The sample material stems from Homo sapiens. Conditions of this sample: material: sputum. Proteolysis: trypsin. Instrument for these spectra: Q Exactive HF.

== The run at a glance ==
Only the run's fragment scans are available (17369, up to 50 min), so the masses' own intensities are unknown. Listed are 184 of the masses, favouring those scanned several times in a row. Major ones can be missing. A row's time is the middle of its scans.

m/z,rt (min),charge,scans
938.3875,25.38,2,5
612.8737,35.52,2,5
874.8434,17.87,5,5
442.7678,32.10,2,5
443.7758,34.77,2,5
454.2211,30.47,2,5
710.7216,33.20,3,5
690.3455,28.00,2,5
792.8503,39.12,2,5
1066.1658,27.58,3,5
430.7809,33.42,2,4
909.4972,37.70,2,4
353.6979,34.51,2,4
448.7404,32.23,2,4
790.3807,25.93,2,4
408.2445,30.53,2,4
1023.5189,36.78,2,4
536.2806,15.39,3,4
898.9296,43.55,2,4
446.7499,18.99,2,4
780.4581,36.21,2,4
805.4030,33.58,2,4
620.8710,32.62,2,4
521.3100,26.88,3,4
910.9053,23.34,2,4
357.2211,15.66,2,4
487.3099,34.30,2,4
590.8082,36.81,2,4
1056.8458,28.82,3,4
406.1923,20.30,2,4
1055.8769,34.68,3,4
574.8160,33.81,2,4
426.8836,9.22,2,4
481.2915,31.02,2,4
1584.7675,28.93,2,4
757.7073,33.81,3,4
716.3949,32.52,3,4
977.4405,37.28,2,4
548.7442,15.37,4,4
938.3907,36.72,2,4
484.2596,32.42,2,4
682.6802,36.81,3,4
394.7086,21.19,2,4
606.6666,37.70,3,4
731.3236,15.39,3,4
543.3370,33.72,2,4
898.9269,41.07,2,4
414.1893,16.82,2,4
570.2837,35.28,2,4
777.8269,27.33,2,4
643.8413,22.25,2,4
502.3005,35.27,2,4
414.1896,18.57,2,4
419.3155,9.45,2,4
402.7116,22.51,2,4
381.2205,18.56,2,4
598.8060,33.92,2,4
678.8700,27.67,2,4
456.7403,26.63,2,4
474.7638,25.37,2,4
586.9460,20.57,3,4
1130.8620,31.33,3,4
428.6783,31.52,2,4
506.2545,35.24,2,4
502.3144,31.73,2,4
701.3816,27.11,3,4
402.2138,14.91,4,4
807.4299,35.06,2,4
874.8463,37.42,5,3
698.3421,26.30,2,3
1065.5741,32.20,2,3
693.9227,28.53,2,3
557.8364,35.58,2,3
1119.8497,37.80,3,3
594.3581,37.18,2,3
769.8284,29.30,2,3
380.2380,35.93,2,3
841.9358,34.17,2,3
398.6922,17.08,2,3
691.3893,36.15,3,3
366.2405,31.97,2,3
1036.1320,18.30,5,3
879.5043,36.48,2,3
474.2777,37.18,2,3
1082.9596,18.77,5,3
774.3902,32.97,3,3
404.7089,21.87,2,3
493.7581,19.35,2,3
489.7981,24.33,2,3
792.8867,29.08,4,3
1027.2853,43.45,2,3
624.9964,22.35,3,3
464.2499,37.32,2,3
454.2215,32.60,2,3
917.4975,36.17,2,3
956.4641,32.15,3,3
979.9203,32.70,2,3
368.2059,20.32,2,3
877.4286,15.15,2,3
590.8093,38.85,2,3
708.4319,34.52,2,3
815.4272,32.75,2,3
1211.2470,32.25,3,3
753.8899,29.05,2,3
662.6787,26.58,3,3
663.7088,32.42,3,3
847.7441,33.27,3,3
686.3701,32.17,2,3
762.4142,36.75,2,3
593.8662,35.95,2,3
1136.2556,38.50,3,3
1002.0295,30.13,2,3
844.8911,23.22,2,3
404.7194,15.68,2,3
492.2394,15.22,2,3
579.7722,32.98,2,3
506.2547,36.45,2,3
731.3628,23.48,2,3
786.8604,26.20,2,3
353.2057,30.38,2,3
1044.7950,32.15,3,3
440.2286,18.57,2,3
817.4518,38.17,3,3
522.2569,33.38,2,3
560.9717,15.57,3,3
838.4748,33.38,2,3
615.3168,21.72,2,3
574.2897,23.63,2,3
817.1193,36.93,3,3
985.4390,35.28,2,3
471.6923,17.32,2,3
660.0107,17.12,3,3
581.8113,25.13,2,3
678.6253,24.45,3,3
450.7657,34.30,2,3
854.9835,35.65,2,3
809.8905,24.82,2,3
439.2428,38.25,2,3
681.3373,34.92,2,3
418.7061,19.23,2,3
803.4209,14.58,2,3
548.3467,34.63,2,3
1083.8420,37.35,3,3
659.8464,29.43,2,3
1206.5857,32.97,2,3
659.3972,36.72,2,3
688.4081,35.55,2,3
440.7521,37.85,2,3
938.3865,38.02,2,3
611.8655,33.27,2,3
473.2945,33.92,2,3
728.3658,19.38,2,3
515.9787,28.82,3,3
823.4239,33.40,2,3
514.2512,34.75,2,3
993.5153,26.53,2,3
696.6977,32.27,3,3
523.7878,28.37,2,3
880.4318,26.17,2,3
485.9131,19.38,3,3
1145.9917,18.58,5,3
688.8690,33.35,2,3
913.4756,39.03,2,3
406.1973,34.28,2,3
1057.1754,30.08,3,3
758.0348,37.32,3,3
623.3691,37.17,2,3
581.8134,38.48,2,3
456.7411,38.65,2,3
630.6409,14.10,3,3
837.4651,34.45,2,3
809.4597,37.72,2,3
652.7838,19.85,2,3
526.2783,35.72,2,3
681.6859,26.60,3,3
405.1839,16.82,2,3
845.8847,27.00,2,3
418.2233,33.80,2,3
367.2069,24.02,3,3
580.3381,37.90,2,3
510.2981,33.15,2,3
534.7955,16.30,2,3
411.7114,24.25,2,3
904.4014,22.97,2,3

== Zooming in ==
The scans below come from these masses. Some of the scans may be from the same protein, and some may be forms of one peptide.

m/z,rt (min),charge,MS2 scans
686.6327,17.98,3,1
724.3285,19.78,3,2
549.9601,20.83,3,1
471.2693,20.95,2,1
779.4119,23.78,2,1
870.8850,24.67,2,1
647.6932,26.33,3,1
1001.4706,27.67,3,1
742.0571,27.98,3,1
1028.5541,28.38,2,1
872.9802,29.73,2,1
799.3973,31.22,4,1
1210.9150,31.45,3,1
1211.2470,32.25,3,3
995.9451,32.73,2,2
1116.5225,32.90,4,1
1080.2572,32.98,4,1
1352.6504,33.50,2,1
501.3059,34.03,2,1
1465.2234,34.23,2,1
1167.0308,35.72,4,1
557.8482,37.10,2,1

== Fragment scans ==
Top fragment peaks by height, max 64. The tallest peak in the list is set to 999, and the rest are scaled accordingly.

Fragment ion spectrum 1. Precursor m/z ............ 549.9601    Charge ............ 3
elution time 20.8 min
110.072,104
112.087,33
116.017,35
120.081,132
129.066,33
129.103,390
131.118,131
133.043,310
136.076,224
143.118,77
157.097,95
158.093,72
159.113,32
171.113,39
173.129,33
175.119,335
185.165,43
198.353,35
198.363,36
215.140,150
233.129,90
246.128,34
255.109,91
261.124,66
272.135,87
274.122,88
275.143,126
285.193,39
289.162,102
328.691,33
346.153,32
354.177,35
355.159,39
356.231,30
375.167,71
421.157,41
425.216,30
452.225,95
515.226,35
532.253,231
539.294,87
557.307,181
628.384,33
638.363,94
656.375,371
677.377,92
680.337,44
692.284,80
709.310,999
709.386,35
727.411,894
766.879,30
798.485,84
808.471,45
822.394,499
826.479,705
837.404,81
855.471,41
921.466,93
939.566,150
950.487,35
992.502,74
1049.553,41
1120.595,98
Peak labels: y1 +R = 175.119 | y2 +N = 289.162 | y3 +Y = 452.225 | y4^2 +P = 275.143 | y5 +C[Carbamidomethyl] = 709.310 | y5^2 = 355.159 | y6 +L = 822.394 | y7 +V = 921.466 | y8 +A = 992.502 | b3 +KGV = 285.193 | b4 +A = 356.231 | b7 +GGS = 557.307 | b8 +V = 656.375 | b8^2 = 328.691 | b9 +A = 727.411 | b10 +V = 826.479 | b11 +L = 939.566 | y1-NH3 = 158.093 | y2-NH3 = 272.135 | y4-NH3 = 532.253 | y5-NH3 = 692.284 | b7-H2O = 539.294 | b8-H2O = 638.363 | b10-H2O = 808.471 | a10 = 798.485 | int. AG = 129.066 | int. GV-CO = 129.103 | int. VA-CO = 143.118 | int. GV = 157.097 | int. VA = 171.113 | int. PY-CO = 233.129 | int. LC[Carbamidomethyl]-CO = 246.128 | int. PY = 261.124 | int. LC[Carbamidomethyl] = 274.122 | int. PYN = 375.167 | int. C[Carbamidomethyl]PY = 421.157 | imm R-NH3 = 112.087 | imm C(cam) = 133.043 | imm Y = 136.076
Best match: KGVAGGSVAVLC[Carbamidomethyl]PYNR
Probability correct: 99%
From: Polymeric immunoglobulin receptor (PIGR, P01833)

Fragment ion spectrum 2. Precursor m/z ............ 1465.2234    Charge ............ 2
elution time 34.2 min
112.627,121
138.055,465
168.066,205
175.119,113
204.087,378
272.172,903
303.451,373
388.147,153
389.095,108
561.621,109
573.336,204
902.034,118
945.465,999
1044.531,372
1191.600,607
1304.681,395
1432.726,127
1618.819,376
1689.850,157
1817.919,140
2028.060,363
Peak labels: y1 +R = 175.119 | y2 +P = 272.172 | y5 +STI = 573.336 | y8 +NEE = 945.465 | y9 +V = 1044.531 | y10 +F = 1191.600 | y11 +L = 1304.681 | y12 +Q = 1432.726 | y13 +W = 1618.819 | y14 +A = 1689.850 | y15 +Q = 1817.919 | y17 +PI = 2028.060 | b4 = 388.147
Best match: SDGQLQEGSPIQAWQLFVNEESTIPR
Probability correct: 99%
From: Polymeric immunoglobulin receptor (PIGR, P01833)

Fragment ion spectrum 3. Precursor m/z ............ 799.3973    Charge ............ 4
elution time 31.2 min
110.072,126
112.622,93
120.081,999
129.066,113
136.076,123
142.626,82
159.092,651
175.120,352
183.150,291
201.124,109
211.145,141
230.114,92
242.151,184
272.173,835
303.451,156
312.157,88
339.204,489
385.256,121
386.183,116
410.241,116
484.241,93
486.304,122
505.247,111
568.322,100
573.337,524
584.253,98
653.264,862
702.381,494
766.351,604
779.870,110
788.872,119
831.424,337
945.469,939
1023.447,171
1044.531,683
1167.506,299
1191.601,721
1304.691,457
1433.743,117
Compared with scan 2, the neutral mass is about 265.13 Da heavier. Shared peaks include that scan's y1, y2, y5, y8, y9, y10 and y11. Shifted by that mass: that scan's b4 to 653.264 (b7 here).
Peak labels: y1 +R = 175.120 | y2 +P = 272.173 | y3 +I = 385.256 | y4 +T = 486.304 | y5 +S = 573.337 | y6 +E = 702.381 | y7 +E = 831.424 | y8 +N = 945.469 | y9 +V = 1044.531 | y10 +F = 1191.601 | y11 +L = 1304.691 | b2 +GA = 129.066 | b7 = 653.264 | b8 +L = 766.351 | b10 +QE = 1023.447 | b12 +GS = 1167.506 | b12^2 = 584.253 | b16^2 = 788.872 | b16-H2O^2 = 779.870 | int. PI-CO = 183.150 | int. PI = 211.145 | int. QL = 242.151 | int. PIQ = 339.204 | int. QAW = 386.183 | int. PIQA = 410.241 | imm H = 110.072 | imm F = 120.081 | imm W = 159.092
Best match: GAHSDGQLQEGSPIQAWQLFVNEESTIPR
Probability correct: 99%
From: Polymeric immunoglobulin receptor (PIGR, P01833)

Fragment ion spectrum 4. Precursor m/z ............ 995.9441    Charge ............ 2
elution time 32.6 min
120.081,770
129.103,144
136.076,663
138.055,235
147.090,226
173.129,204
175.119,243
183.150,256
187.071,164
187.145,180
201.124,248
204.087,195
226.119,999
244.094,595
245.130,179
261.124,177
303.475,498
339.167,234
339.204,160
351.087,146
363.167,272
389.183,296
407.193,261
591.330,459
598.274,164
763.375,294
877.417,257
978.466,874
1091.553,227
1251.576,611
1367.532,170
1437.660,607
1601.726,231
Peak labels: y1 +R = 175.119 | y4 +TLW[Oxidation] = 591.330 | y6 +GD = 763.375 | y7 +N = 877.417 | y8 +T = 978.466 | y9 +L = 1091.553 | y10 +C[Carbamidomethyl] = 1251.576 | y11 +W = 1437.660 | b2 +DA = 187.071 | b3 +G = 244.094 | imm F = 120.081 | imm Y = 136.076
Best match: DAGFYWC[Carbamidomethyl]LTNGDTLW[Oxidation]R
Probability correct: 70%
From: Polymeric immunoglobulin receptor (PIGR, P01833), if the peptide is right

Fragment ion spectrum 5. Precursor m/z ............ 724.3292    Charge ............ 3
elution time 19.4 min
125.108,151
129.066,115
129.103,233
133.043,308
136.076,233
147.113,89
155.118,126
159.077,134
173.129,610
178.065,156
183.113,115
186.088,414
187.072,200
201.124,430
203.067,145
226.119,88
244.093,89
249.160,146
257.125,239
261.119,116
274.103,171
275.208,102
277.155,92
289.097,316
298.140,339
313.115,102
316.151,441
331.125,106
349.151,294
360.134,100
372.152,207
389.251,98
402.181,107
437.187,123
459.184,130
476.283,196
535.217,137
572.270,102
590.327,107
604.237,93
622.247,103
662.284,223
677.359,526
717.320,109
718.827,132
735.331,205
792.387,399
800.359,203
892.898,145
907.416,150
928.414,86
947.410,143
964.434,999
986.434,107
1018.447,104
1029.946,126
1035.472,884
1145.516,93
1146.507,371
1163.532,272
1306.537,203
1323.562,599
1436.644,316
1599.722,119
Peak labels: y1 +K = 147.113 | y2 +K = 275.208 | y3 +N = 389.251 | y4 +S = 476.283 | y5 +N = 590.327 | y6 +S = 677.359 | y7 +D = 792.387 | y8 +D = 907.416 | y9 +G = 964.434 | y10 +A = 1035.472 | y11 +Q = 1163.532 | y12 +C[Carbamidomethyl] = 1323.562 | y12^2 = 662.284 | y13 +L = 1436.644 | y13^2 = 718.827 | y14 +Y = 1599.722 | y14^2 = 800.359 | y16^2 +GQ = 892.898 | y17^2 +A = 928.414 | b2 +LS = 201.124 | b3 +D = 316.151 | b6 +AGQ = 572.270 | b7 +Y = 735.331 | y1-H2O = 129.103 | y9-NH3 = 947.410 | y10-NH3 = 1018.447 | y11-H2O = 1145.516 | y11-NH3 = 1146.507 | y12-NH3 = 1306.537 | b2-H2O = 183.113 | b3-H2O = 298.140 | b7-H2O = 717.320 | a2 = 173.129 | int. AG = 129.066 | int. DA-CO = 159.077 | int. GQ = 186.088 | int. DA = 187.072 | int. SD = 203.067 | int. DAG = 244.093 | int. YL-CO = 249.160 | int. AGQ = 257.125 | int. SDA = 274.103 | int. YL = 277.155 | int. C[Carbamidomethyl]Q = 289.097 | int. SDAG = 331.125 | int. GQY = 349.151 | int. C[Carbamidomethyl]QA = 360.134 | int. DAGQ = 372.152 | int. LC[Carbamidomethyl]Q = 402.181 | int. YLC[Carbamidomethyl] = 437.187 | imm C(cam) = 133.043 | imm Y = 136.076
Best match: LSDAGQYLC[Carbamidomethyl]QAGDDSNSNKK
Probability correct: 99%
From: Polymeric immunoglobulin receptor (PIGR, P01833)

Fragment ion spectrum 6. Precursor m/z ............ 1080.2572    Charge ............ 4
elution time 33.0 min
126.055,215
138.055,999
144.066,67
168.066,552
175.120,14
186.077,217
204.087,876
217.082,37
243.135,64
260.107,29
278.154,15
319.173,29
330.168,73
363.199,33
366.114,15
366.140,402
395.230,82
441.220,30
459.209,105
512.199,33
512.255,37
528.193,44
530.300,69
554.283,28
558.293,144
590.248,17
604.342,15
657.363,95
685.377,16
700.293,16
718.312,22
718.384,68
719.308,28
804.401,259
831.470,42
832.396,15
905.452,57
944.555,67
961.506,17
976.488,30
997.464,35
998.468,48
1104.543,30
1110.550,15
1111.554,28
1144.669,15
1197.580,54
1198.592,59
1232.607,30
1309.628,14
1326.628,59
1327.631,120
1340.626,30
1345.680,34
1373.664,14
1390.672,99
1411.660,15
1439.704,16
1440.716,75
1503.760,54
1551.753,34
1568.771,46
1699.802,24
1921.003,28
Peak labels: none made
Best match: unassigned

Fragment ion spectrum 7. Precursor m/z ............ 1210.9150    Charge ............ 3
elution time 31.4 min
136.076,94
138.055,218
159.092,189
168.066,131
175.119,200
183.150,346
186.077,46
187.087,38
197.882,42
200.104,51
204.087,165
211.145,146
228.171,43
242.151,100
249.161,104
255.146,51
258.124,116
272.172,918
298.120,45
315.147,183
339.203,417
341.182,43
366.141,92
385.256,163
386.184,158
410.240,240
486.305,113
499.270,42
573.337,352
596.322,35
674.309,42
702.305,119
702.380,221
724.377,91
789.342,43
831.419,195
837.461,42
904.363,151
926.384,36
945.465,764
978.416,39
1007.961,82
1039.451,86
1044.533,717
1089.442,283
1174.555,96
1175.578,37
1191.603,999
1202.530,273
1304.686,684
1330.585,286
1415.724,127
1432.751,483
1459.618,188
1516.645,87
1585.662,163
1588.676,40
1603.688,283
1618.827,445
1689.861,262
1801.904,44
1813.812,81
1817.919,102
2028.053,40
Against scan 3, the neutral mass is about 436.16 Da heavier. Shared peaks include scan 3's y4, y5, y6, y7, y8, y9, y10 and y11. Shifted by that mass: scan 3's b7 to 1089.442 (b10 here), b8 to 1202.530 (b11 here), b10 to 1459.618 (b13 here), b12 to 1603.688 (b15 here).
Peak labels: y1 +R = 175.119 | y2 +P = 272.172 | y3 +I = 385.256 | y4 +T = 486.305 | y5 +S = 573.337 | y6 +E = 702.380 | y7 +E = 831.419 | y8 +N = 945.465 | y9 +V = 1044.533 | y10 +F = 1191.603 | y11 +L = 1304.686 | y12 +Q = 1432.751 | y13 +W = 1618.827 | y14 +A = 1689.861 | y15 +Q = 1817.919 | y17 +PI = 2028.053 | b6 = 702.305 | b7 +S = 789.342 | b8 +D = 904.363 | b10 +GQ = 1089.442 | b11 +L = 1202.530 | b12 +Q = 1330.585 | b13 +E = 1459.618 | b14 +G = 1516.645 | b15 +S = 1603.688 | b17 +PI = 1813.812 | y2-NH3 = 255.146 | y12-NH3 = 1415.724 | b15-H2O = 1585.662 | a2 = 249.161 | a6 = 674.309 | int. PI-CO = 183.150 | int. QA = 200.104 | int. PI = 211.145 | int. QL = 242.151 | int. AW = 258.124 | int. WQ = 315.147 | int. PIQ = 339.203 | int. QAW = 386.184 | int. PIQA = 410.240 | int. IQAW = 499.270 | int. PIQAW = 596.322 | int. PIQAWQ = 724.377 | imm Y = 136.076 | imm W = 159.092
Best match: YLC[Carbamidomethyl]GAHSDGQLQEGSPIQAWQLFVNEESTIPR
Probability correct: 99%
From: Polymeric immunoglobulin receptor (PIGR, P01833)

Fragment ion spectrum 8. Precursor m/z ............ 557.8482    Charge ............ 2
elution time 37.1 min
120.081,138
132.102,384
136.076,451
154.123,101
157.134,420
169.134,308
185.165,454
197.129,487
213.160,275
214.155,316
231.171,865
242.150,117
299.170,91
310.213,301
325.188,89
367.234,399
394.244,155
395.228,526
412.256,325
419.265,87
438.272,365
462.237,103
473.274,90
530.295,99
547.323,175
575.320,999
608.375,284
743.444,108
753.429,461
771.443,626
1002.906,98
Peak labels: y1 +I = 132.102 | y2 +V = 231.171 | b2 +QI = 242.150 | b3 +G = 299.170 | b4 +L = 412.256 | b5 +Y = 575.320 | b7 +PV = 771.443 | y2-H2O = 213.160 | b4-H2O = 394.244 | b4-NH3 = 395.228 | b7-H2O = 753.429 | a2 = 214.155 | a5 = 547.323 | a7 = 743.444 | int. PV-CO = 169.134 | int. PV = 197.129 | int. PVL = 310.213 | int. LYPV = 473.274 | imm Y = 136.076
Best match: QIGLYPVLVI
Probability correct: 99%
From: Polymeric immunoglobulin receptor (PIGR, P01833)

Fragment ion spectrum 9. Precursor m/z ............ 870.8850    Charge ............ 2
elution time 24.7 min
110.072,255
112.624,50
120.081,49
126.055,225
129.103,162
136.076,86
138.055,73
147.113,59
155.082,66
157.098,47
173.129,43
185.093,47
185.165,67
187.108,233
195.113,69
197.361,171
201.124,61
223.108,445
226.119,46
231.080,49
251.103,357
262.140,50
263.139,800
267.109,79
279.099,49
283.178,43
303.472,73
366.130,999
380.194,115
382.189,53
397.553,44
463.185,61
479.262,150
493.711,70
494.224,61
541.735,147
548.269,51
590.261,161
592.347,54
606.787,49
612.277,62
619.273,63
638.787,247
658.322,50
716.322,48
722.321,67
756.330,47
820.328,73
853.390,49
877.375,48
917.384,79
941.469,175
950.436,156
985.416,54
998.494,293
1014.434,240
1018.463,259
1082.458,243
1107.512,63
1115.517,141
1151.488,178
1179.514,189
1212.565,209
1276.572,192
Peak labels: y2 +PF = 263.139 | y5 +PDH = 612.277 | y8 +PM[Oxidation]E = 985.416 | y9 +P = 1082.458 | y9^2 = 541.735 | y10 +P = 1179.514 | y10^2 = 590.261 | y11 +P = 1276.572 | y11^2 = 638.787 | b2 +SY = 251.103 | b3 +D = 366.130 | y3-H2O = 382.189 | y9-CH4SO = 1018.463 | y10-CH4SO = 1115.517 | y11-CH4SO = 1212.565 | y11-CH4SO^2 = 606.787 | a2 = 223.108 | int. PP = 195.113 | int. YD = 279.099 | imm H = 110.072 | imm F = 120.081 | imm Y = 136.076
Best match: SYDVPPPPM[Oxidation]EPDHPF
Probability correct: 95%
From: Phosphoglycerate mutase 1 (PGAM1, P18669) (or a close relative)

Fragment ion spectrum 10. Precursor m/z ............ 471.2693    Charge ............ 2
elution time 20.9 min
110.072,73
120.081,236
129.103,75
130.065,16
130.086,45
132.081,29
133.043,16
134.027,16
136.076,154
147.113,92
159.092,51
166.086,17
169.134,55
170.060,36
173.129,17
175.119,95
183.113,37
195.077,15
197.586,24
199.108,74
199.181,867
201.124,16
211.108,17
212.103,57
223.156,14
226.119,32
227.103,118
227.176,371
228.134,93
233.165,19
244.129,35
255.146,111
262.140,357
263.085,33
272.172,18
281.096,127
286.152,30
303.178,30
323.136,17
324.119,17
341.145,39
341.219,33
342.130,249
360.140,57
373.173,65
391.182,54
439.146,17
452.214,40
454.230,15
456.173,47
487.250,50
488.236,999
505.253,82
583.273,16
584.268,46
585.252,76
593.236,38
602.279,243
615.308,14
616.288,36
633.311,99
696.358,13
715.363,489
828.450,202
Peak labels: y1 +K = 147.113 | y2 +D = 262.140 | y3 +Q[Deamidated] = 391.182 | y4 +P = 488.236 | y5 +N = 602.279 | y6 +L = 715.363 | y7 +L = 828.450 | b2 +IL = 227.176 | y1-H2O = 129.103 | y1-NH3 = 130.086 | y2-H2O = 244.129 | y3-H2O = 373.173 | y5-H2O = 584.268 | y5-NH3 = 585.252 | a2 = 199.181 | int. PQ[Deamidated]-CO = 199.108 | int. NP = 212.103 | int. PQ[Deamidated] = 227.103 | int. LN = 228.134 | int. NPQ[Deamidated] = 341.145 | int. LLN = 341.219 | int. PQ[Deamidated]D = 342.130 | int. LNPQ[Deamidated] = 454.230 | int. NPQ[Deamidated]D = 456.173
Best match: ILLNPQ[Deamidated]DK
Probability correct: 99%
From: Polymeric immunoglobulin receptor (PIGR, P01833)

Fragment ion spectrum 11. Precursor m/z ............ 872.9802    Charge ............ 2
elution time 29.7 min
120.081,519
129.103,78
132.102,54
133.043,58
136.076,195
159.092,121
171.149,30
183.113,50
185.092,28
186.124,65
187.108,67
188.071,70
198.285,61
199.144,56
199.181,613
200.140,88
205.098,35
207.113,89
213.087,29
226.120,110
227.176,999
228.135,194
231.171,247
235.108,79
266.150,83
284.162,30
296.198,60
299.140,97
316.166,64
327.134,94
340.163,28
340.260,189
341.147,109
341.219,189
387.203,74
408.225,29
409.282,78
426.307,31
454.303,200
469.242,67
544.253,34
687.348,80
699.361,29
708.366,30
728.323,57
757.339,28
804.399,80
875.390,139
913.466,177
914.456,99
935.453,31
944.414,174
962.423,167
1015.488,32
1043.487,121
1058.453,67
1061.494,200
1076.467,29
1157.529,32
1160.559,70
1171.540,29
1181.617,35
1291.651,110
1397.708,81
Peak labels: y1 +I = 132.102 | y2 +V = 231.171 | y12 = 1291.651 | b2 +IL = 227.176 | b3 +L = 340.260 | b4 +N = 454.303 | b11 = 1181.617 | b13^2 +FS = 708.366 | b13-H2O = 1397.708 | b13-H2O^2 = 699.361 | a2 = 199.181 | a4 = 426.307 | int. VV-CO = 171.149 | int. SV = 187.108 | int. VV = 199.144 | int. LN-CO = 200.140 | int. SF-CO = 207.113 | int. PQ = 226.120 | int. LN = 228.135 | int. SF = 235.108 | int. NPQ = 340.163 | int. PQD = 341.147 | int. LLN = 341.219 | int. PQDK = 469.242 | imm F = 120.081
Best match: ILLNPQDKDGSFSVVI
Probability correct: 85%
From: Polymeric immunoglobulin receptor (PIGR, P01833)

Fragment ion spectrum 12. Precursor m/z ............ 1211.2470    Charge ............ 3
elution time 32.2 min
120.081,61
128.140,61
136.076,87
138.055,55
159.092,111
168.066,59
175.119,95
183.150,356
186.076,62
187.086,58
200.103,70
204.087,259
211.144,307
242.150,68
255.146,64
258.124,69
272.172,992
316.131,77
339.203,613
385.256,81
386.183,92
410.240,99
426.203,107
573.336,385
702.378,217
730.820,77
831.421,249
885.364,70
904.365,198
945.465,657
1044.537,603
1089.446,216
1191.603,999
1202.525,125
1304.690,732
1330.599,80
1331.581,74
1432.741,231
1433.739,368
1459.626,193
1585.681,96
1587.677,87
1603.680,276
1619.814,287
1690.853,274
Relative to scan 7, the neutral mass is about 1.00 Da heavier. Shared peaks include scan 7's y3, y5, y6, y7, y8, y9, y10 and y11. Moved by the same mass: scan 7's y12 to 1433.739, y13 to 1619.814, y14 to 1690.853.
Peak labels: y1 +R = 175.119 | y2 +P = 272.172 | y3 +I = 385.256 | y5 +ST = 573.336 | y6 +E = 702.378 | y7 +E = 831.421 | y8 +N = 945.465 | y9 +V = 1044.537 | y10 +F = 1191.603 | y11 +L = 1304.690 | y12 +Q[Deamidated] = 1433.739 | y13 +W = 1619.814 | y14 +A = 1690.853 | b8 = 904.365 | b10 +GQ = 1089.446 | b11 +L = 1202.525 | b12 +Q = 1330.599 | b13 +E = 1459.626 | b15 +GS = 1603.680 | y2-NH3 = 255.146 | b15-H2O = 1585.681 | int. PI-CO = 183.150 | int. QA = 200.103 | int. PI = 211.144 | int. QL = 242.150 | int. AW = 258.124 | int. WQ[Deamidated] = 316.131 | int. PIQ = 339.203 | int. QAW = 386.183 | int. PIQA = 410.240 | imm F = 120.081 | imm Y = 136.076 | imm W = 159.092
Best match: YLC[Carbamidomethyl]GAHSDGQLQEGSPIQAWQ[Deamidated]LFVNEESTIPR
Probability correct: 95%
From: Polymeric immunoglobulin receptor (PIGR, P01833)

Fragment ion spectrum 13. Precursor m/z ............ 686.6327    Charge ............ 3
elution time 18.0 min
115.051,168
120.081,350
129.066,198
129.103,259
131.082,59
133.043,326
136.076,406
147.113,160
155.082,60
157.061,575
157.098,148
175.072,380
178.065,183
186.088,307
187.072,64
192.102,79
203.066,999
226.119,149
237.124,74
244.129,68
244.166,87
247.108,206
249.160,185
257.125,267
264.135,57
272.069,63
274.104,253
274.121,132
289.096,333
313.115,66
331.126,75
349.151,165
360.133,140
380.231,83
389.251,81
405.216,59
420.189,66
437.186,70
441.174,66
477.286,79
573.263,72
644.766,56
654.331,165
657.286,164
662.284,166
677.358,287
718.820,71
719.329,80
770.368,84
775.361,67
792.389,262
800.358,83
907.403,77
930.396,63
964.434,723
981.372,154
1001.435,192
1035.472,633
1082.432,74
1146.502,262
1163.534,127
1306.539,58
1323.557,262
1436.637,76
Compared with scan 5, the neutral mass is about 113.09 Da lighter. The peaks in common include scan 5's y9, y10, y11, y12, y12^2, y13, y13^2 and y14^2. Moved by the same mass: scan 5's b3 to 203.066 (b2 here).
Peak labels: y1 +K = 147.113 | y3 +NK = 389.251 | y6 +SNS = 677.358 | y7 +D = 792.389 | y9 +GD = 964.434 | y10 +A = 1035.472 | y11 +Q = 1163.534 | y12 +C[Carbamidomethyl] = 1323.557 | y12^2 = 662.284 | y13 +L = 1436.637 | y13^2 = 718.820 | y14^2 +Y = 800.358 | b2 +SD = 203.066 | b3 +A = 274.104 | b4 +G = 331.126 | y1-H2O = 129.103 | y7-NH3 = 775.361 | y11-NH3 = 1146.502 | y11-H2O^2 = 573.263 | y12-NH3 = 1306.539 | b4-H2O = 313.115 | b5-H2O = 441.174 | a2 = 175.072 | int. AG = 129.066 | int. GQ = 186.088 | int. DA = 187.072 | int. AGQ = 257.125 | int. LC[Carbamidomethyl] = 274.121 | int. C[Carbamidomethyl]Q = 289.096 | int. GQY = 349.151 | int. C[Carbamidomethyl]QA = 360.133 | int. QYL = 405.216 | int. AGQY = 420.189 | int. YLC[Carbamidomethyl] = 437.186 | imm C(cam) = 133.043 | imm Y = 136.076 | y13^2+i = 719.329
Best match: SDAGQYLC[Carbamidomethyl]QAGDDSNSNKK
Probability correct: 99%
From: Polymeric immunoglobulin receptor (PIGR, P01833)

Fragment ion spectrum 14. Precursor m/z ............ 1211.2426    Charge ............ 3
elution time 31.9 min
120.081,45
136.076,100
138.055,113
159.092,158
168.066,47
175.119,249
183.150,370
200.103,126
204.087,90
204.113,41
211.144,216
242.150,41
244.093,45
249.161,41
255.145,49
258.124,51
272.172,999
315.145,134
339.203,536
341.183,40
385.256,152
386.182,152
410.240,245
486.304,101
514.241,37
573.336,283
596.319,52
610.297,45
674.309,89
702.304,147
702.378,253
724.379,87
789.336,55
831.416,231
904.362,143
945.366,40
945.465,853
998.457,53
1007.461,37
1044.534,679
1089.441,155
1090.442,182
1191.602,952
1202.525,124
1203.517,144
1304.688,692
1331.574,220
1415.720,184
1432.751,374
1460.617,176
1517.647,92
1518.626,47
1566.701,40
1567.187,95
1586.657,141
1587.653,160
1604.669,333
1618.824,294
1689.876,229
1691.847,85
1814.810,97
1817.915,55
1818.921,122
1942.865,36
The same precursor as scan 12 and at about the same time. A modification may sit on another residue here, which would move the fragments between the two sites. The peaks in common include scan 12's y3, y5, y6, y7, y8, y9, y10 and y11.
Peak labels: y1 +R = 175.119 | y2 +P = 272.172 | y3 +I = 385.256 | y4 +T = 486.304 | y5 +S = 573.336 | y6 +E = 702.378 | y7 +E = 831.416 | y8 +N = 945.465 | y9 +V = 1044.534 | y10 +F = 1191.602 | y11 +L = 1304.688 | y12 +Q = 1432.751 | y13 +W = 1618.824 | y14 +A = 1689.876 | y15 +Q = 1817.915 | b6 = 702.304 | b7 +S = 789.336 | b8 +D = 904.362 | b10 +GQ = 1089.441 | b11 +L = 1202.525 | b12 +Q[Deamidated] = 1331.574 | b13 +E = 1460.617 | b14 +G = 1517.647 | b15 +S = 1604.669 | b17 +PI = 1814.810 | b18 +Q = 1942.865 | b19^2 +A = 1007.461 | y2-NH3 = 255.145 | y12-NH3 = 1415.720 | b15-H2O = 1586.657 | b15-NH3 = 1587.653 | b19-H2O^2 = 998.457 | a2 = 249.161 | a6 = 674.309 | int. PI-CO = 183.150 | int. QA = 200.103 | int. PI = 211.144 | int. QL = 242.150 | int. NE = 244.093 | int. AW = 258.124 | int. WQ = 315.145 | int. PIQ = 339.203 | int. QAW = 386.182 | int. PIQA = 410.240 | int. QAWQ = 514.241 | int. PIQAW = 596.319 | int. PIQAWQ = 724.379 | imm F = 120.081 | imm Y = 136.076 | imm W = 159.092 | b10+i = 1090.442
Best match: YLC[Carbamidomethyl]GAHSDGQLQ[Deamidated]EGSPIQAWQLFVNEESTIPR
Probability correct: 80%
Other candidates: YLC[Carbamidomethyl]GAHSDGQ[Deamidated]LQEGSPIQAWQLFVNEESTIPR - 20%
From: Polymeric immunoglobulin receptor (PIGR, P01833)

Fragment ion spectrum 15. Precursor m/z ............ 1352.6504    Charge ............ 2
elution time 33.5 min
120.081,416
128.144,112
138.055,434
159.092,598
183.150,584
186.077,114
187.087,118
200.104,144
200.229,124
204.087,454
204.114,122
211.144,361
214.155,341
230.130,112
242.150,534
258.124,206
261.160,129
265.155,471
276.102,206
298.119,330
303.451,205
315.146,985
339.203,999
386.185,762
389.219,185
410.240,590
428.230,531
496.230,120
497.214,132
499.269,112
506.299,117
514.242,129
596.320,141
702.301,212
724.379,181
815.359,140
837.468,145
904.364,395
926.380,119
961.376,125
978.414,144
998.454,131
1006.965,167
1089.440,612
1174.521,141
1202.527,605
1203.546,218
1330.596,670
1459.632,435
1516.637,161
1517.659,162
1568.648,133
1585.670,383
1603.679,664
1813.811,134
Relative to scan 7, this peptide measures about 926.44 Da lighter. Shared peaks include scan 7's b8, b10, b11, b12, b13, b14, b15 and b17.
Peak labels: y2 +FV = 265.155 | y4 +QL = 506.299 | b6 = 702.301 | b8 +SD = 904.364 | b9 +G = 961.376 | b10 +Q = 1089.440 | b11 +L = 1202.527 | b12 +Q = 1330.596 | b13 +E = 1459.632 | b14 +G = 1516.637 | b15 +S = 1603.679 | b17 +PI = 1813.811 | b19^2 +QA = 1006.965 | b15-H2O = 1585.670 | b19-NH3^2 = 998.454 | int. PIQ = 339.203 | int. QAW = 386.185 | int. QLF = 389.219 | int. PIQA = 410.240 | int. WQL = 428.230 | int. IQAW = 499.269 | int. QAWQ = 514.242 | int. PIQAW = 596.320 | int. PIQAWQ = 724.379 | imm F = 120.081 | imm W = 159.092
Best match: YLC[Carbamidomethyl]GAHSDGQLQEGSPIQAWQLFV
Probability correct: 99%
From: Polymeric immunoglobulin receptor (PIGR, P01833)

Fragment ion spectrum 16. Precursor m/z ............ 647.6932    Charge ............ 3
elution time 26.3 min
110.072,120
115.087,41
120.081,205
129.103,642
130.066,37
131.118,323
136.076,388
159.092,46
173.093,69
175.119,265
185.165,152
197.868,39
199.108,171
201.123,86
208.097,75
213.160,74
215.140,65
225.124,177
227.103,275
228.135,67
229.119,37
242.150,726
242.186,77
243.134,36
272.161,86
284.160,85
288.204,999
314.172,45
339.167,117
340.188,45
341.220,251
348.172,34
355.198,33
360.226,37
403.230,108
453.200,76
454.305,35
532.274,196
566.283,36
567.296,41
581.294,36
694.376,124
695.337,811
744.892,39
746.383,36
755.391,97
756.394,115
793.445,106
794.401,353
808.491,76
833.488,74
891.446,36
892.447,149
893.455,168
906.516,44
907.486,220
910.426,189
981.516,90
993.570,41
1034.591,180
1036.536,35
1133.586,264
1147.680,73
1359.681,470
Peak labels: y1 +R = 175.119 | y2 +L = 288.204 | y3 +D = 403.230 | y4 +E = 532.274 | y5 +Y = 695.337 | y5^2 = 348.172 | y6 +V = 794.401 | y7 +L = 907.486 | y8 +E = 1036.536 | y9 +P = 1133.586 | y9^2 = 567.296 | y11 +PE = 1359.681 | b2 +LQ = 242.150 | b3 +V = 341.220 | b4 +L = 454.305 | b7 +KPE = 808.491 | b9 +PE = 1034.591 | b10 +L = 1147.680 | y5-H2O^2 = 339.167 | b2-NH3 = 225.124 | int. VL-CO = 185.165 | int. PE-CO = 199.108 | int. DL-CO = 201.123 | int. VL = 213.160 | int. EL-CO = 215.140 | int. PE = 227.103 | int. QV = 228.135 | int. DL = 229.119 | int. LK = 242.186 | int. EL = 243.134 | int. PEL = 340.188 | int. KPE = 355.198 | int. PEPE = 453.200 | int. PEPEL = 566.283 | imm Y = 136.076
Best match: LQVLKPEPELVYEDLR
Probability correct: 99%
From: Polymeric immunoglobulin receptor (PIGR, P01833)

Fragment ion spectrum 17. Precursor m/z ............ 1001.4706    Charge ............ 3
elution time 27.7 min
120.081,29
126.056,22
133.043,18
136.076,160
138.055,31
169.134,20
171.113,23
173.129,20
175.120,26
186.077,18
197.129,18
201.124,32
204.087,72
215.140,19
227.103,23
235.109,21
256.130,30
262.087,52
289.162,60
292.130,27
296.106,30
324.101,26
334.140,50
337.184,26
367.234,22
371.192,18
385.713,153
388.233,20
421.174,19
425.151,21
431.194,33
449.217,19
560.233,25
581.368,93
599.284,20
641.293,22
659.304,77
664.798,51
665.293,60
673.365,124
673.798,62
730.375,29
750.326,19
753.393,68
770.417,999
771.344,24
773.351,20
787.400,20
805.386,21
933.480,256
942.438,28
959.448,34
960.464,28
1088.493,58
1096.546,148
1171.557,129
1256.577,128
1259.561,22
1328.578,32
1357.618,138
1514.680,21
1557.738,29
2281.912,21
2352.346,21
Peak labels: y1 +R = 175.120 | y2 +N = 289.162 | y3 +V = 388.233 | y6 +PTS = 673.365 | y6^2 = 337.184 | y7 +P = 770.417 | y7^2 = 385.713 | y8 +Y = 933.480 | y9 +Y = 1096.546 | y10 +C[Carbamidomethyl] = 1256.577 | y11 +T = 1357.618 | y13 +SI = 1557.738 | b4 = 431.194 | b5 +E = 560.233 | b6 +V = 659.304 | b7 +N = 773.351 | b9 +SV = 959.448 | b10 +E = 1088.493 | b12 +GN = 1259.561 | y7-NH3 = 753.393 | b6-H2O = 641.293 | b13-H2O = 1328.578 | b15-H2O = 1514.680 | int. SI-CO = 173.129 | int. IT-H2O = 197.129 | int. SI = 201.124 | int. IT = 215.140 | int. PE = 227.103 | int. TC[Carbamidomethyl] = 262.087 | int. C[Carbamidomethyl]Y-CO = 296.106 | int. C[Carbamidomethyl]Y = 324.101 | int. TC[Carbamidomethyl]Y = 425.151 | imm F = 120.081 | imm C(cam) = 133.043 | imm Y = 136.076
Best match: FGPEEVNSVEGNSVSITC[Carbamidomethyl]YYPPTSVNR
Probability correct: 99%
From: Polymeric immunoglobulin receptor (PIGR, P01833)

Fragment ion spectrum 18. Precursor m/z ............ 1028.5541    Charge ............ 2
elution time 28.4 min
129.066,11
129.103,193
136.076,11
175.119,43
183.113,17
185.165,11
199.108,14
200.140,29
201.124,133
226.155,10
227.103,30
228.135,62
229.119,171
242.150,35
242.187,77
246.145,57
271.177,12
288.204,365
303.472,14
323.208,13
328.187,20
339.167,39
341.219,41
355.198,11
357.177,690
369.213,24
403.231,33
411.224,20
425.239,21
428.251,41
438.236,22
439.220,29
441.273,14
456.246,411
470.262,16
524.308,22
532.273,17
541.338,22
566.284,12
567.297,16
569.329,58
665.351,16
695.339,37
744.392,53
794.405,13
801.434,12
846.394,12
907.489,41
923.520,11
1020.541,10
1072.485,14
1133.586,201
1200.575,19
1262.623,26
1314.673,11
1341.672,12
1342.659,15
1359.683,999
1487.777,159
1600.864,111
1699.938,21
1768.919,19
Compared with scan 16, this peptide measures about 115.04 Da heavier. The peaks in common include scan 16's y3, y4, y5, y6, y7, y9, y9^2 and y11. Moved by the same mass: scan 16's b2 to 357.177 (b3 here), b3 to 456.246 (b4 here), b4 to 569.329 (b5 here), b7 to 923.520 (b8 here).
Peak labels: y1 +R = 175.119 | y2 +L = 288.204 | y3 +D = 403.231 | y4 +E = 532.273 | y5 +Y = 695.339 | y6 +V = 794.405 | y7 +L = 907.489 | y9 +PE = 1133.586 | y9^2 = 567.297 | y10 +E = 1262.623 | y11 +P = 1359.683 | y12 +K = 1487.777 | y12^2 = 744.392 | y13 +L = 1600.864 | y14 +V = 1699.938 | b2 +DL = 229.119 | b3 +Q = 357.177 | b4 +V = 456.246 | b5 +L = 569.329 | b8 +KPE = 923.520 | b15 = 1768.919 | y2-NH3 = 271.177 | y11-H2O = 1341.672 | y11-NH3 = 1342.659 | b3-H2O = 339.167 | b4-H2O = 438.236 | b4-NH3 = 439.220 | a2 = 201.124 | a4 = 428.251 | a5 = 541.338 | int. PE-CO = 199.108 | int. QV-CO = 200.140 | int. KP = 226.155 | int. PE = 227.103 | int. QV = 228.135 | int. LQ = 242.150 | int. LK = 242.187 | int. LQV = 341.219 | int. KPE = 355.198 | int. PEPEL = 566.284 | int. PEPELV = 665.351 | imm Y = 136.076
Best match: DLQVLKPEPELVYEDLR
Probability correct: 99%
From: Polymeric immunoglobulin receptor (PIGR, P01833)

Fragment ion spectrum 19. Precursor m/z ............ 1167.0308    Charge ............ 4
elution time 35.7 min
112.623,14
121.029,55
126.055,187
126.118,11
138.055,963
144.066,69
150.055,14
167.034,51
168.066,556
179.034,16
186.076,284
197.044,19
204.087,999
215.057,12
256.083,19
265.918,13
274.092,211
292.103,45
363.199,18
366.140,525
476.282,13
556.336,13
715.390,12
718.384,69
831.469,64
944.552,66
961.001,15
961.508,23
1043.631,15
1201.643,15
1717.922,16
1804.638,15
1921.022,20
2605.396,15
Peak labels: none made
Best match: not identified

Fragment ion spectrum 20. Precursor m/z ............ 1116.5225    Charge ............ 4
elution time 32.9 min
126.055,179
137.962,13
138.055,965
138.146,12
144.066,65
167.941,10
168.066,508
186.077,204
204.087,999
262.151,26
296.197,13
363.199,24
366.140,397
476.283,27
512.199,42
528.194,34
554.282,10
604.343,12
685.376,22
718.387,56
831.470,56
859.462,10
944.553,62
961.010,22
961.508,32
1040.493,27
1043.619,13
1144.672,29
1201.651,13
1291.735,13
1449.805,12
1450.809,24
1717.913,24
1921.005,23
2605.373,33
Peak labels: y2 +SR = 262.151 | y3 +T = 363.199 | y4 +L = 476.283 | y5 +Q = 604.343 | y6 +N = 718.387 | y7 +L = 831.470 | y8 +I = 944.553 | y9 +V = 1043.619 | y10 +T = 1144.672 | y11 +F = 1291.735 | y13 +GT = 1449.805 | y16 +PGN = 1717.913 | y16^2 = 859.462 | b6 = 685.376 | b3-H2O = 296.197 | HexNAc fragment = 138.055 | HexNAc fragment = 144.066 | HexNAc-2H2O = 168.066 | HexNAc-H2O = 186.077 | HexNAc = 204.087 | HexHexNAc = 366.140 | HexHexNAcFuc = 512.199 | Hex2HexNAc = 528.194 | Y0^2 = 1201.651 | Y1 = 2605.373
Best match: LSLLEEPGNGTFTVILNQLTSR carrying about 2061 Da of N-glycan of unsettled composition
Probability correct: 90%
From: Polymeric immunoglobulin receptor (PIGR, P01833)

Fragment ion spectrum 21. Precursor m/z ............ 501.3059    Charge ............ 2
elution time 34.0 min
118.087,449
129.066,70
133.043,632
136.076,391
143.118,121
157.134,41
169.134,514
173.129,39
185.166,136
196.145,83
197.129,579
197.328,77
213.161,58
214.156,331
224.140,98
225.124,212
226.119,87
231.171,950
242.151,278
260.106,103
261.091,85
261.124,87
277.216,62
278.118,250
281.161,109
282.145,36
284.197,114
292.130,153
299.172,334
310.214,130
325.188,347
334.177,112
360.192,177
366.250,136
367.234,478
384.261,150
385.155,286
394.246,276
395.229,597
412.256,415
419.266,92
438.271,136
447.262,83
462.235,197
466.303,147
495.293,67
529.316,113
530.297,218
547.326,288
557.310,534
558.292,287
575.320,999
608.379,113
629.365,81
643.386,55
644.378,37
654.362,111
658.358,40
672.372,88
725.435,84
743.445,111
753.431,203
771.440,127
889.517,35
Relative to scan 8, the neutral mass is about 113.08 Da lighter. Recurring here: that scan's b2, b3, b4, b5 and b7. Moved by the same mass: that scan's y2 to 118.087 (y1 here).
Peak labels: y1 +V = 118.087 | y2 +L = 231.171 | b2 +QI = 242.151 | b3 +G = 299.172 | b4 +L = 412.256 | b5 +Y = 575.320 | b6 +P = 672.372 | b7 +V = 771.440 | y2-H2O = 213.161 | b2-H2O = 224.140 | b2-NH3 = 225.124 | b3-H2O = 281.161 | b3-NH3 = 282.145 | b4-H2O = 394.246 | b4-NH3 = 395.229 | b5-H2O = 557.310 | b5-NH3 = 558.292 | b6-H2O = 654.362 | b7-H2O = 753.431 | a2 = 214.156 | a4 = 384.261 | a5 = 547.326 | a6 = 644.378 | a7 = 743.445 | int. PV-CO = 169.134 | int. PV = 197.129 | int. YP = 261.124 | int. IGL = 284.197 | int. PVL = 310.214 | int. GLY = 334.177 | int. YPV = 360.192 | int. IGLY = 447.262 | imm Y = 136.076
Best match: QIGLYPVLV
Probability correct: 99%
From: Polymeric immunoglobulin receptor (PIGR, P01833)

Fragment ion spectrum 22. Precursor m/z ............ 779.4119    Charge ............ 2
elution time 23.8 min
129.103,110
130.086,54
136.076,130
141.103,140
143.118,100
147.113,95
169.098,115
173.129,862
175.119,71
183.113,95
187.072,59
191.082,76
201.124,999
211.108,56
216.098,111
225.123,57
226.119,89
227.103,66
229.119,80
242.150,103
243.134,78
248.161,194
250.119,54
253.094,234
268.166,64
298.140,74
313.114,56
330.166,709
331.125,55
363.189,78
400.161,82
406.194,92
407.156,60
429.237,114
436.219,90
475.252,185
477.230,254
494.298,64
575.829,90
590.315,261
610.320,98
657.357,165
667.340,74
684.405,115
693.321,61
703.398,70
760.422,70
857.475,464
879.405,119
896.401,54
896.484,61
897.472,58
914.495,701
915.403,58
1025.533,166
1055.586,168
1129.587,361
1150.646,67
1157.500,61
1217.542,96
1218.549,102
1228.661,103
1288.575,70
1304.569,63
Peak labels: y1 +K = 147.113 | y2 +T = 248.161 | y3 +D = 363.189 | y4 +N = 477.230 | y5 +L = 590.315 | y6 +L = 703.398 | y7 +G = 760.422 | y8 +P = 857.475 | y9 +G = 914.495 | y11 +SQ = 1129.587 | y12 +V = 1228.661 | b2 +SL = 201.124 | b3 +E = 330.166 | b4 +V = 429.237 | y1-H2O = 129.103 | y1-NH3 = 130.086 | y9-H2O = 896.484 | y9-NH3 = 897.472 | y10-NH3 = 1025.533 | b2-H2O = 183.113 | a2 = 173.129 | int. EV-H2O = 211.108 | int. SQ = 216.098 | int. LE-H2O = 225.123 | int. EV = 229.119 | int. LE = 243.134 | int. PGL = 268.166 | int. NDT-H2O = 313.114 | int. NDT = 331.125 | int. PGLLND = 610.320
Best match: SLEVSQGPGLLNDTK
Probability correct: 99%
From: Polymeric immunoglobulin receptor (PIGR, P01833)

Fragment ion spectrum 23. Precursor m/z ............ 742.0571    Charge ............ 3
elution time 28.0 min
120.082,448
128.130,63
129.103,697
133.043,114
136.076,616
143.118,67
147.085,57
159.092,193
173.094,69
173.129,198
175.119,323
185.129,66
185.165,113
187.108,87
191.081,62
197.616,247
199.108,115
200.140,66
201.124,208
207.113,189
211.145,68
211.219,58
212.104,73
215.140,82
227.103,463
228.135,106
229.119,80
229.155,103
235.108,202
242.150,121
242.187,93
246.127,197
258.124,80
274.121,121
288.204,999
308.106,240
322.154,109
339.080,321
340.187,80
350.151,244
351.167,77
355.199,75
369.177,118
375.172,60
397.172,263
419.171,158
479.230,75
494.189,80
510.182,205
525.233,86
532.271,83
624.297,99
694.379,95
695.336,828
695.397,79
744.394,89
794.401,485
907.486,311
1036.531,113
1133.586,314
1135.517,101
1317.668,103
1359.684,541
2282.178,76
Against scan 18, the neutral mass is about 168.06 Da heavier. The peaks in common include scan 18's y2, y4, y5, y6, y7, y9, y11 and y12^2. Shifted by that mass: that scan's b2 to 397.172 (b4 here), b3 to 525.233 (b5 here), b4 to 624.297 (b6 here).
Peak labels: y1 +R = 175.119 | y2 +L = 288.204 | y4 +ED = 532.271 | y5 +Y = 695.336 | y6 +V = 794.401 | y7 +L = 907.486 | y8 +E = 1036.531 | y9 +P = 1133.586 | y11 +PE = 1359.684 | y12^2 +K = 744.394 | b4 = 397.172 | b5 +Q = 525.233 | b6 +V = 624.297 | b12 = 1317.668 | y4-NH3^2 = 258.124 | a4 = 369.177 | int. PE-CO = 199.108 | int. QV-CO = 200.140 | int. DL-CO = 201.124 | int. PE = 227.103 | int. QV = 228.135 | int. DL = 229.119 | int. LQ = 242.150 | int. LK = 242.187 | int. PEL = 340.187 | int. KPE = 355.199 | imm Y = 136.076
Best match: N[Ammonia-loss]ADLQVLKPEPELVYEDLR
Probability correct: 60%
Other candidates: NADLQ[Ammonia-loss]VLKPEPELVYEDLR - 10%
From: Polymeric immunoglobulin receptor (PIGR, P01833), if the peptide is right

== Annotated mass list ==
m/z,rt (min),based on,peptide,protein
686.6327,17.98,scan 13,SDAGQYLC[Carbamidomethyl]QAGDDSNSNKK,PIGR
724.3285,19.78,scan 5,LSDAGQYLC[Carbamidomethyl]QAGDDSNSNKK,PIGR
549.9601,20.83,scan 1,KGVAGGSVAVLC[Carbamidomethyl]PYNR,PIGR
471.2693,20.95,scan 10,ILLNPQ[Deamidated]DK,PIGR
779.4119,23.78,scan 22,SLEVSQGPGLLNDTK,PIGR
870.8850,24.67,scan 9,SYDVPPPPM[Oxidation]EPDHPF,PGAM1 (or a close relative)
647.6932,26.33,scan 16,LQVLKPEPELVYEDLR,PIGR
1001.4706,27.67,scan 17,FGPEEVNSVEGNSVSITC[Carbamidomethyl]YYPPTSVNR,PIGR
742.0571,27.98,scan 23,N[Ammonia-loss]ADLQVLKPEPELVYEDLR (uncertain),"PIGR, if the peptide is right"
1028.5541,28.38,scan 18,DLQVLKPEPELVYEDLR,PIGR
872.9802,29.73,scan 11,ILLNPQDKDGSFSVVI,PIGR
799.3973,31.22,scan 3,GAHSDGQLQEGSPIQAWQLFVNEESTIPR,PIGR
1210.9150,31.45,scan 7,YLC[Carbamidomethyl]GAHSDGQLQEGSPIQAWQLFVNEESTIPR,PIGR
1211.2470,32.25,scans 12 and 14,YLC[Carbamidomethyl]GAHSDGQLQEGSPIQAWQ[Deamidated]LFVNEESTIPR,PIGR
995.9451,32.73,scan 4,DAGFYWC[Carbamidomethyl]LTNGDTLW[Oxidation]R (uncertain),"PIGR, if the peptide is right"
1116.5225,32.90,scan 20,"LSLLEEPGNGTFTVILNQLTSR with an N-glycan of about 2061 Da, composition not settled",PIGR
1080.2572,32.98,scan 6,unknown,-
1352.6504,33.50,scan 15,YLC[Carbamidomethyl]GAHSDGQLQEGSPIQAWQLFV,PIGR
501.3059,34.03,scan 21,QIGLYPVLV,PIGR
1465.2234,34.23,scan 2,SDGQLQEGSPIQAWQLFVNEESTIPR,PIGR
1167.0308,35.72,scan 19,unknown,-
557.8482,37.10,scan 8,QIGLYPVLVI,PIGR

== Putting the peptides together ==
- Scans 1, 2, 3, 5, 7, 8, 10, 11, 12, 13, 14, 15, 16, 17, 18, 20, 21 and 22: 16 peptides of Polymeric immunoglobulin receptor (PIGR, P01833). These scans cover residues 23-49, 124-138, 168-177, 212-231, 234-250, 297-312, 323-354, 360-375 and 413-434 of its 764 residues. Scans 4 and 23 may belong here too.